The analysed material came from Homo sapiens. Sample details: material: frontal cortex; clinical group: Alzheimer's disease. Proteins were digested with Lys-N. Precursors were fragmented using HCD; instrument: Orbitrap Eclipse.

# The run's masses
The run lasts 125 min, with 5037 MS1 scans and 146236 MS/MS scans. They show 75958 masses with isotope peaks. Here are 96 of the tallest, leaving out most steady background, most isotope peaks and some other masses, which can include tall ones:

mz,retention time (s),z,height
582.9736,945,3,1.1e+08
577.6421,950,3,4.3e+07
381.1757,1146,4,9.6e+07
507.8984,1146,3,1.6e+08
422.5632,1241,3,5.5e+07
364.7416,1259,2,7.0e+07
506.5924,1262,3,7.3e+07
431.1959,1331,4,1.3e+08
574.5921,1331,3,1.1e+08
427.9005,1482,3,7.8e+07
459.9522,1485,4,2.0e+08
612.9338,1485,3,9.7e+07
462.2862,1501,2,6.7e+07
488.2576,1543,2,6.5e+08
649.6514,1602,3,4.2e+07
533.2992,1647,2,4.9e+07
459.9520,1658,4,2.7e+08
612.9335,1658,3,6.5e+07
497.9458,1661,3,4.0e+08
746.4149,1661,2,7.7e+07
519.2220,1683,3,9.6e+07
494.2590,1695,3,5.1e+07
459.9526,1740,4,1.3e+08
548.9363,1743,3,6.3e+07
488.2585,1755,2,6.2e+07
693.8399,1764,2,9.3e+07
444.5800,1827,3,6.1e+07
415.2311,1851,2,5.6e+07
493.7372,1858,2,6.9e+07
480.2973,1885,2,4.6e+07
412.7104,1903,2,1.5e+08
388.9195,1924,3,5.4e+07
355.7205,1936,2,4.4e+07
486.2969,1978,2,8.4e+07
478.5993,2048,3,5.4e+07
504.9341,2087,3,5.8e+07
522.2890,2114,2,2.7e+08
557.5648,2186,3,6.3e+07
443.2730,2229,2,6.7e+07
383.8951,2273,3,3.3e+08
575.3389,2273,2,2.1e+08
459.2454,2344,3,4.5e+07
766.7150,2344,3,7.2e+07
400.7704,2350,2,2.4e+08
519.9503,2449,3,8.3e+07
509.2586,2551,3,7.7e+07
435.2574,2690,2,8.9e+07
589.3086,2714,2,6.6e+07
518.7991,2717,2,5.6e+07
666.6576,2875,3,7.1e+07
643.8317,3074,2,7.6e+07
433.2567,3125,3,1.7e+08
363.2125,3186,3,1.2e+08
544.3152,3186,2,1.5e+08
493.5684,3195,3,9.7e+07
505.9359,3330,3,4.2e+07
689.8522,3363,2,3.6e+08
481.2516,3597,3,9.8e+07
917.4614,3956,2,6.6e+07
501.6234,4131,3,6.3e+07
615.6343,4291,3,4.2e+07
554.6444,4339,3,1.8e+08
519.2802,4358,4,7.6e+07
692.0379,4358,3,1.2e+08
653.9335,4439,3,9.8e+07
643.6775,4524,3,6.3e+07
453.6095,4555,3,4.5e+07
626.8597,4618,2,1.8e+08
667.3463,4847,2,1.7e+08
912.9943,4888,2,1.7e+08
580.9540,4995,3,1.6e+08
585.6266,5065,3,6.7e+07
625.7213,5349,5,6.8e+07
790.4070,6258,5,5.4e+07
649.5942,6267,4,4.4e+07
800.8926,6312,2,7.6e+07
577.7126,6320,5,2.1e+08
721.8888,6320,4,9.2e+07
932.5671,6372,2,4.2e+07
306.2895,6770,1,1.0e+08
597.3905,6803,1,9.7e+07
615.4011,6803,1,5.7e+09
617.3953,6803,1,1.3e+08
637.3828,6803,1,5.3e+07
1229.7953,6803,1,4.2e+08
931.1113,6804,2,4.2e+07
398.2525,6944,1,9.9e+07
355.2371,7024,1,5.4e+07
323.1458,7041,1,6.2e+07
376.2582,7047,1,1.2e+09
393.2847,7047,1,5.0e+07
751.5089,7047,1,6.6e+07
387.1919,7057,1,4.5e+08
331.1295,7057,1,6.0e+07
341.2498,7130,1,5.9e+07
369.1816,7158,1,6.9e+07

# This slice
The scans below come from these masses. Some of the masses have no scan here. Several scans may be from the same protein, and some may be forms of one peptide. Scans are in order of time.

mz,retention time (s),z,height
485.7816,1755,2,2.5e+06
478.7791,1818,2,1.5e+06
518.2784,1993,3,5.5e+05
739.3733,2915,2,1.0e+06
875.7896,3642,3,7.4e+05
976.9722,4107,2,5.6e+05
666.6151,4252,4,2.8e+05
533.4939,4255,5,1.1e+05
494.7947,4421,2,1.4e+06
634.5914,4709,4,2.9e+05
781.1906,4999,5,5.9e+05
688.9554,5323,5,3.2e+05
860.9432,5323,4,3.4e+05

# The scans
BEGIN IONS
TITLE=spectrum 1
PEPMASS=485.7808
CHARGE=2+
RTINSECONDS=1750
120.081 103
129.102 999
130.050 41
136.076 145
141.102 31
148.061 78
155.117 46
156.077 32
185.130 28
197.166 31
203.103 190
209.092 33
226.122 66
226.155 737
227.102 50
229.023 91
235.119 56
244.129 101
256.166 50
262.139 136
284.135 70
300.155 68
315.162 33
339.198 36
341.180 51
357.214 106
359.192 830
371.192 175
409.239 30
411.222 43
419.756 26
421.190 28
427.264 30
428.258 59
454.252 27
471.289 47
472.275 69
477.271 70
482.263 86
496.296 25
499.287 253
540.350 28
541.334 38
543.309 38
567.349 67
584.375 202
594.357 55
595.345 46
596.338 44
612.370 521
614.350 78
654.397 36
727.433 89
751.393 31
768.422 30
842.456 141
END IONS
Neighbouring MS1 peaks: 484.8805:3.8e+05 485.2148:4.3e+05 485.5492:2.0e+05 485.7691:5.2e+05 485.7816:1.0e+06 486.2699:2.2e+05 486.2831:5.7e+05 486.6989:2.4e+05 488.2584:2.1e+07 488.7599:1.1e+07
Putative peptide: KDLAAIPKD
Probability: 99%
Peak annotations: 185.130 [LA internal], 226.155 [PK internal], 227.102 [b2-NH3], 244.129 [b2], 256.166 [LAA internal], 262.139 [y2], 300.155 [DLA internal], 339.198 [b3-H2O], 341.180 [y3-H2O], 357.214 [b3], 359.192 [y3], 371.192 [DLAA internal], 411.222 [b4-NH3], 471.289 [a5], 472.275 [y4], 477.271 [parent-NH3++], 482.263 [b5-NH3], 499.287 [b5], 543.309 [y5], 584.375 [a6], 594.357 [b6-H2O], 595.345 [b6-NH3], 596.338 [y6-H2O], 612.370 [b6], 614.350 [y6], 727.433 [y7], 842.456 [y8]

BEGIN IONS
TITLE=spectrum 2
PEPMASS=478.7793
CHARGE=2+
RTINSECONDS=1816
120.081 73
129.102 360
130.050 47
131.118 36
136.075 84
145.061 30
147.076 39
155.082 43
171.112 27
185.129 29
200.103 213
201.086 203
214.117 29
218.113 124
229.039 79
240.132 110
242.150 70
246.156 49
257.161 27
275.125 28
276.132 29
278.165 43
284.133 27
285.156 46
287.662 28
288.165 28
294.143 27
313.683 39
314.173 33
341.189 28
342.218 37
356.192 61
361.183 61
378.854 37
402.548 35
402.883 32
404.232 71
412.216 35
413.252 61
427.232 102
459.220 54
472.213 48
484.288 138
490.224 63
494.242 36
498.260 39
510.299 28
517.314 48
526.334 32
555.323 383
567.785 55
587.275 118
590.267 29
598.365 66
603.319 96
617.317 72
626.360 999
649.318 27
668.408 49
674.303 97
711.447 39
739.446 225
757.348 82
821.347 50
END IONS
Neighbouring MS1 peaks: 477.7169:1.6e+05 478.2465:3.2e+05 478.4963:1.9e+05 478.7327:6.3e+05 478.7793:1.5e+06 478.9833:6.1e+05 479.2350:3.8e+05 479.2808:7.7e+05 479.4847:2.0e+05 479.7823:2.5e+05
Putative peptide: KAAAAAAALQA
Probability: 99%
Peak annotations: 185.129 [AL internal], 200.103 [y2-H2O], 201.086 [y2-NH3], 214.117 [AAA internal], 218.113 [y2], 242.150 [LQ internal], 278.165 [b7++], 285.156 [AAAA internal], 313.683 [b8++], 314.173 [y3-NH3], 342.218 [b4], 413.252 [b5], 484.288 [b6], 555.323 [b7], 598.365 [a8], 626.360 [b8], 711.447 [a9], 739.446 [b9]
Apparently also in the isolation window: KQFLSETEKM(+15.99)SPEDRA (4+, m/z 478.73): 246.156 [y2], 257.161 [b2], 361.183 [y3], 404.232 [b3], 490.224 [y4], 517.314 [b4], 587.275 [y5], 821.347 [y7]

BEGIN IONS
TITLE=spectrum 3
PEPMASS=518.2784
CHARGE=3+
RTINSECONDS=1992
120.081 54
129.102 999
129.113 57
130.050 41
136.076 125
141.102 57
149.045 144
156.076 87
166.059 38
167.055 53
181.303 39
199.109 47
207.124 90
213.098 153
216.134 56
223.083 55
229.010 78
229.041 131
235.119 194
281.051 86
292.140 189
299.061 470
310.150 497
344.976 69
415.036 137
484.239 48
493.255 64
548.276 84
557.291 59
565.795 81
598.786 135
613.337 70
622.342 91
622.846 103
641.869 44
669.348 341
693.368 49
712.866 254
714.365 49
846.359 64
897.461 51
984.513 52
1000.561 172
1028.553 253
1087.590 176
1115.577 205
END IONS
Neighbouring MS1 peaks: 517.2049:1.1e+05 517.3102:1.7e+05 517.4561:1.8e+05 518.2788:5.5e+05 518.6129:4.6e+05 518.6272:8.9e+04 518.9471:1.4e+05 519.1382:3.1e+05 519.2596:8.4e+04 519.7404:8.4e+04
Putative peptide: KSPSRPFQTTIPHG
Probability: 90%
Peak annotations: 120.081 [imm. F], 129.113 [imm. R], 199.109 [b2-NH3], 213.098 [y2], 216.134 [b2], 292.140 [y3-H2O], 310.150 [y3], 557.291 [b10-NH3++], 565.795 [b10++], 613.337 [b11-H2O++], 622.342 [b11++], 622.846 [b11++ 13C], 669.348 [y12++], 712.866 [y13++]

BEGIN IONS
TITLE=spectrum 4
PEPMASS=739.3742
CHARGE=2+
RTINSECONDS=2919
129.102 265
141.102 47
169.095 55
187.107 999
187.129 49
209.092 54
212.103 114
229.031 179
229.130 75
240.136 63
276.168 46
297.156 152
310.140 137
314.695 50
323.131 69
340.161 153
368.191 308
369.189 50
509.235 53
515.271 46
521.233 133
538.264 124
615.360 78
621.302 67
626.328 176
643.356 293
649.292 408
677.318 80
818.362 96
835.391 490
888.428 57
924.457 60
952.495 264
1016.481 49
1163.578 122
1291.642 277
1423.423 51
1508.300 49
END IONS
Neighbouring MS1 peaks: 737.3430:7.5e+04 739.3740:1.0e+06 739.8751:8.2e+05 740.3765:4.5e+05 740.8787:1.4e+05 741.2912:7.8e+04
Putative peptide: KFPAAQPPDPNQPA
Probability: 90%
Peak annotations: 169.095 [y2-H2O], 187.107 [y2], 212.103 [PN internal], 240.136 [PAA internal], 276.168 [b2], 297.156 [y3-H2O], 310.140 [PPD internal], 340.161 [PNQ internal], 368.191 [PAAQ internal], 509.235 [y5-NH3], 521.233 [PPDPN internal], 615.360 [a6], 626.328 [b6-NH3], 643.356 [b6], 649.292 [PPDPNQ internal], 818.362 [y8-NH3], 835.391 [y8], 952.495 [b9], 1016.481 [y10-H2O], 1163.578 [b11], 1291.642 [b12]

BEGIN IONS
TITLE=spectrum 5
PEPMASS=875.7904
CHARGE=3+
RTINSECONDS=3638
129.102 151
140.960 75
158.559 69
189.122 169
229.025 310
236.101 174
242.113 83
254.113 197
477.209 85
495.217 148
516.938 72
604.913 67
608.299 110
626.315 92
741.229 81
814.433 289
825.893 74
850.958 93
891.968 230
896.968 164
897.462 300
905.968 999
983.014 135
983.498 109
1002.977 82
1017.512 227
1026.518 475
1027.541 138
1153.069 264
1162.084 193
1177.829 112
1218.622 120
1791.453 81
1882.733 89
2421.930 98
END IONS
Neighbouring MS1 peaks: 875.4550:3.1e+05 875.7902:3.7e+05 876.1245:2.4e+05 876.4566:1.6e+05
Putative peptide: KQPLTSPGSVSPSRDSSVPGSPSSIVA as its M+1 isotope
Probability: 60%
Alternative assignments: anything else (40%)
Peak annotations: 189.122 [y2], 242.113 [SPG internal], 814.433 [y9], 896.968 [b18-H2O++], 897.462 [b18-NH3++], 905.968 [b18++], 983.014 [b20++], 1017.512 [b21-H2O++], 1026.518 [b21++], 1153.069 [b24-H2O++], 1162.084 [b24++], 1218.622 [b25++]

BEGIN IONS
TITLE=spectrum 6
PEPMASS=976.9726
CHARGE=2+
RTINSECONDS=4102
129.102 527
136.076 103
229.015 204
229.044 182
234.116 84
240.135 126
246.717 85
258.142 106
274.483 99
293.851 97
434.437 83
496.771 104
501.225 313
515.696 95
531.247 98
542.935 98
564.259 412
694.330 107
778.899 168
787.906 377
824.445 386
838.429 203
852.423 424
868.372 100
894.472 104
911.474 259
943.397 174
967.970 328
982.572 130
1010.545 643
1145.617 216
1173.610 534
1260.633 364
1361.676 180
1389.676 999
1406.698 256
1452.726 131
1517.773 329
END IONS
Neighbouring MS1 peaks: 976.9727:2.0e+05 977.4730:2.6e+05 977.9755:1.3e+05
Putative peptide: (+42.01)-AC(+57.02)ARPLISVYSEKGESSG
Probability: 99%
Peak annotations: 136.076 [imm. Y], 240.135 [EK-H2O internal], 258.142 [EK internal], 496.771 [b9-H2O++], 501.225 [b4], 564.259 [y6], 694.330 [b6-NH3], 778.899 [b14-H2O++], 787.906 [b14++], 824.445 [b7], 852.423 [b15++], 911.474 [b8], 943.397 [y9], 967.970 [parent-H2O++], 1010.545 [b9], 1145.617 [a10], 1173.610 [b10], 1260.633 [b11], 1361.676 [a12], 1389.676 [b12], 1452.726 [y14], 1517.773 [b13]

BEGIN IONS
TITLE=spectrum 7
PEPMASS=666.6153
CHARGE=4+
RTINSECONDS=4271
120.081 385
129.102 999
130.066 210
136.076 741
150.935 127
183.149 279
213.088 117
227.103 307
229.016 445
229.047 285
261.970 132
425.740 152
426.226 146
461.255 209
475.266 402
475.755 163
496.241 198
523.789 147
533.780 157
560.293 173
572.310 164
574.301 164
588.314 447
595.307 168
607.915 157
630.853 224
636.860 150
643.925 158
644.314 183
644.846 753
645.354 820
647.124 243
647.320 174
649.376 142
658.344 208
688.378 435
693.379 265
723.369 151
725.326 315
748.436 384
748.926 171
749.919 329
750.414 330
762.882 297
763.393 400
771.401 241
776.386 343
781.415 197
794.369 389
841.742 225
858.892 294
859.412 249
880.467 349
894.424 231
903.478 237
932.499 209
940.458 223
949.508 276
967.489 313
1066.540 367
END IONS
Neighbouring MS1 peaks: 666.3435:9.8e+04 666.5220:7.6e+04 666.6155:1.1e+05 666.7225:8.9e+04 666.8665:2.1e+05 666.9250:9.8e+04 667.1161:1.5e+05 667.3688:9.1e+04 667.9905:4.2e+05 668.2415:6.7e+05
Putative peptide: KGHRIEEVPELPLVVEDKVEGYK
Probability: 90%
Peak annotations: 129.102 [y1-H2O], 136.076 [imm. Y], 475.266 [b8++], 496.241 [y4], 523.789 [b9++], 533.780 [y9++], 572.310 [y15+++], 574.301 [y10-H2O++], 588.314 [b10++], 595.307 [y5], 630.853 [y11-H2O++], 644.846 [b11++], 645.354 [b11++ 13C], 688.378 [y12++], 693.379 [b12++], 749.919 [b13++], 932.499 [b8-NH3], 949.508 [b8], 967.489 [y8], 1066.540 [y9]

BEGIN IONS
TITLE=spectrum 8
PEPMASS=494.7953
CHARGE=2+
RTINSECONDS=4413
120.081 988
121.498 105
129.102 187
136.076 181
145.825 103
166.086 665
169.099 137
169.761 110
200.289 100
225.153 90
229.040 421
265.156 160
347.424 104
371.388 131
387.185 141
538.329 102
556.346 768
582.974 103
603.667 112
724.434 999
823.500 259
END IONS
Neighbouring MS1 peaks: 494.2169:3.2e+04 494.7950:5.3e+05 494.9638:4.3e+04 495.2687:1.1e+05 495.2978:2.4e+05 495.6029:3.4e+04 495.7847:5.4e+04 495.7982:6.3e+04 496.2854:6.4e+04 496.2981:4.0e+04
Putative peptide: KNVTLPAVF
Probability: 90%
Peak annotations: 120.081 [imm. F], 166.086 [y1], 265.156 [y2], 538.329 [b5-H2O], 556.346 [b5], 724.434 [b7], 823.500 [b8]

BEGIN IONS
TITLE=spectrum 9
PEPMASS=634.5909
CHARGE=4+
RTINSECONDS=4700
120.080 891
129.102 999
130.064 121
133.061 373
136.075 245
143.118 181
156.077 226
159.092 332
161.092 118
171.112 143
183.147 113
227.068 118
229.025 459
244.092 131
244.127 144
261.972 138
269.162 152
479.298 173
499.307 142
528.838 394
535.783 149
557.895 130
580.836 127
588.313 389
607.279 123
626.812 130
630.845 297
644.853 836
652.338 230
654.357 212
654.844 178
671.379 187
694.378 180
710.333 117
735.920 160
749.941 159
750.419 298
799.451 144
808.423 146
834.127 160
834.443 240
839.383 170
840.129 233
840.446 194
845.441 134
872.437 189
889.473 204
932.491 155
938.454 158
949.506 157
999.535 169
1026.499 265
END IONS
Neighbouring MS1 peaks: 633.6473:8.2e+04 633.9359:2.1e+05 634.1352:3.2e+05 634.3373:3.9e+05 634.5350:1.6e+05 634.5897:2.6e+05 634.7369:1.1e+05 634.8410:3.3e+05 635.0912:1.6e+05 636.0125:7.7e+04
Compared with scan 7, the neutral mass is about 128.10 Da lighter. Recurring here: that scan's b8, b10++ and b11++. Shifted by that mass: scan 7's y8 to 839.383 (y7 here), y9 to 938.454 (y8 here).
Putative peptide: KGHRIEEVPELPLVVEDKVEGY
Probability: 90%
Peak annotations: 136.075 [imm. Y], 588.313 [b10++], 644.853 [b11++], 710.333 [y6], 799.451 [b14++], 834.443 [y15-H2O++], 839.383 [y7], 932.491 [b8-NH3], 938.454 [y8], 949.506 [b8]

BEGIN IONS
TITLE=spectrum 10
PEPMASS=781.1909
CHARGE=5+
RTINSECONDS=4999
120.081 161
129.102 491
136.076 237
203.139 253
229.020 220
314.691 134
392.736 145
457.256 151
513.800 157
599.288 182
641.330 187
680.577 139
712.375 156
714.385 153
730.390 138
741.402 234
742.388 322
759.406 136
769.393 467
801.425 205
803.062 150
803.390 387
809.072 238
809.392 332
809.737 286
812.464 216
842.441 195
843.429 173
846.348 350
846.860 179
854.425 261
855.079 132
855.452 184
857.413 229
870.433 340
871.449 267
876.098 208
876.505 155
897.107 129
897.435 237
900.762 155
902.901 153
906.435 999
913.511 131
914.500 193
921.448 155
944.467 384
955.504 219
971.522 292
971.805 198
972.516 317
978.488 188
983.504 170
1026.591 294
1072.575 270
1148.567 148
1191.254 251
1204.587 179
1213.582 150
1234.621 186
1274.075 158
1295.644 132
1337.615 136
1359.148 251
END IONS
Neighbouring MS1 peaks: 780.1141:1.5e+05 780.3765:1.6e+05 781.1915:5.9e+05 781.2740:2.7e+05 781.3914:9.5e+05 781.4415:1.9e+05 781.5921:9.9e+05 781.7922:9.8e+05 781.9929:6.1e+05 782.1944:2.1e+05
Putative peptide: KKDNVAGVTLPVFEHYHEGTDSYELTGLARGGEQLA
Probability: 90%
Peak annotations: 120.081 [imm. F], 129.102 [b2++], 136.076 [imm. Y], 203.139 [y2], 457.256 [b9++], 513.800 [b10++], 712.375 [y7-H2O], 730.390 [y7], 741.402 [b14-NH3++], 801.425 [y8], 809.072 [b22+++], 812.464 [b8], 906.435 [b24+++], 913.511 [b9], 914.500 [y9], 971.522 [y10], 1026.591 [b10], 1072.575 [y11], 1191.254 [b33+++], 1204.587 [b22-NH3++], 1359.148 [b24++]

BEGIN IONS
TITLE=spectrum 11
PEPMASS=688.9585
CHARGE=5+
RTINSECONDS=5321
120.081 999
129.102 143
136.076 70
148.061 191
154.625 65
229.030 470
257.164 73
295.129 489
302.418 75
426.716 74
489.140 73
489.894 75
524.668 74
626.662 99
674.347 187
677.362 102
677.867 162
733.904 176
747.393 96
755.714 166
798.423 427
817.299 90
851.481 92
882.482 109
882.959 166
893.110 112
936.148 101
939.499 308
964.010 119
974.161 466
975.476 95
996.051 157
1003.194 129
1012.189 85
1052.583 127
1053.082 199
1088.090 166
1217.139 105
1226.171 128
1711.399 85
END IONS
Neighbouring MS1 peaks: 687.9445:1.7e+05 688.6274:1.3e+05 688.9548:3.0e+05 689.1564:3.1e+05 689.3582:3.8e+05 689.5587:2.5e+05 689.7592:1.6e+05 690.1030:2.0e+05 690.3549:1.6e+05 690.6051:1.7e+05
Putative peptide: KDLEQRRAAGEVLEPANLLAEEKDEDLLFE
Probability: 90%
Peak annotations: 120.081 [imm. F], 148.061 [y1], 295.129 [y2], 626.662 [b17+++], 677.362 [b12++], 677.867 [b12++ 13C], 733.904 [b13++], 798.423 [b14++], 882.482 [b16++], 939.499 [b17++], 974.161 [b26+++], 996.051 [b18++], 1052.583 [b19++], 1053.082 [b19++ 13C], 1088.090 [b20++], 1217.139 [b22++]

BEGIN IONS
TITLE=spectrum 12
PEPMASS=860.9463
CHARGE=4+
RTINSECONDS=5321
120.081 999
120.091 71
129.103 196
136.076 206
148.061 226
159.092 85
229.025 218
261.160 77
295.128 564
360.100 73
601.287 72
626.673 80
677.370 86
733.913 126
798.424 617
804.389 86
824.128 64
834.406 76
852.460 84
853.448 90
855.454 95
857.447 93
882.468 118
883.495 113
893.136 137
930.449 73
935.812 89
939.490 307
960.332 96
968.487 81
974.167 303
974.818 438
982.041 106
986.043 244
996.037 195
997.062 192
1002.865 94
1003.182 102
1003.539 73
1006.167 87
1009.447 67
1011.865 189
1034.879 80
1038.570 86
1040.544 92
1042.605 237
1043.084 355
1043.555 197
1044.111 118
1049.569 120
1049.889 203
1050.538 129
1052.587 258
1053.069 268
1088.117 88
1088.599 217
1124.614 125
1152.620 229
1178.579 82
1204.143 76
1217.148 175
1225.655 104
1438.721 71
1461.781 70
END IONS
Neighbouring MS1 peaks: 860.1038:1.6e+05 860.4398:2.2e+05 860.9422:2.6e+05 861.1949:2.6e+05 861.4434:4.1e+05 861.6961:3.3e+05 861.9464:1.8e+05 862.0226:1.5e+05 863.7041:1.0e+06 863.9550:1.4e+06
The same neutral mass as scan 11, in a different charge state and at about the same time. Shared peaks include that scan's b17++, b17+++, b18++, b19++, b22++, b26+++, y1 and y2.
Putative peptide: KDLEQRRAAGEVLEPANLLAEEKDEDLLFE
Probability: 99%
Peak annotations: 120.081 [imm. F], 148.061 [y1], 261.160 [LF internal], 295.128 [y2], 626.673 [b17+++], 677.370 [b12++], 733.913 [b13++], 798.424 [b14++], 882.468 [b16++], 935.812 [b25+++], 939.490 [b17++], 974.167 [b26+++], 996.037 [b18++], 1011.865 [b27+++], 1043.555 [b19-H2O++], 1049.569 [b28+++], 1052.587 [b19++], 1088.117 [b20++], 1152.620 [b21++], 1178.579 [y21-NH3++], 1217.148 [b22++]

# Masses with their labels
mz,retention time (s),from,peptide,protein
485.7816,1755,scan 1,KDLAAIPKD,DMTN
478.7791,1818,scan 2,KAAAAAAALQA,RPL4
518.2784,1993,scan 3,KSPSRPFQTTIPHG,STXBP5L
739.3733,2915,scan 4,KFPAAQPPDPNQPA,DMTN
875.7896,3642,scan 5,KQPLTSPGSVSPSRDSSVPGSPSSIVA as its M+1 isotope (uncertain),"DMTN, if the peptide is right"
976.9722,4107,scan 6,(+42.01)-AC(+57.02)ARPLISVYSEKGESSG,RPL4
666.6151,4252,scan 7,KGHRIEEVPELPLVVEDKVEGYK,RPL4
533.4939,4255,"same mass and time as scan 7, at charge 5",KGHRIEEVPELPLVVEDKVEGYK,RPL4
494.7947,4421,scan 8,KNVTLPAVF,RPL4
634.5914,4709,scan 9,KGHRIEEVPELPLVVEDKVEGY,RPL4
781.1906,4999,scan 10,KKDNVAGVTLPVFEHYHEGTDSYELTGLARGGEQLA,ATP6V1D
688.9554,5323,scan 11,KDLEQRRAAGEVLEPANLLAEEKDEDLLFE,ATP6V1D
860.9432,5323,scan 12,KDLEQRRAAGEVLEPANLLAEEKDEDLLFE,ATP6V1D

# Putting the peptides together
- Scans 1 and 4: 2 peptides of Dematin (DMTN, Q08495). These scans cover residues 42-50 and 172-185 of its 405 residues. Scan 5 may belong here too.
- Scans 2, 6, 7, 8 and 9: 5 peptides of Large ribosomal subunit protein uL4 (RPL4, P36578). These scans cover residues 2-28, 140-162 and 353-363 of its 427 residues.
- Scans 10, 11 and 12: 2 peptides of V-type proton ATPase subunit D (ATP6V1D, Q9Y5K8). These scans cover residues 97-132 and 218-247 of its 247 residues.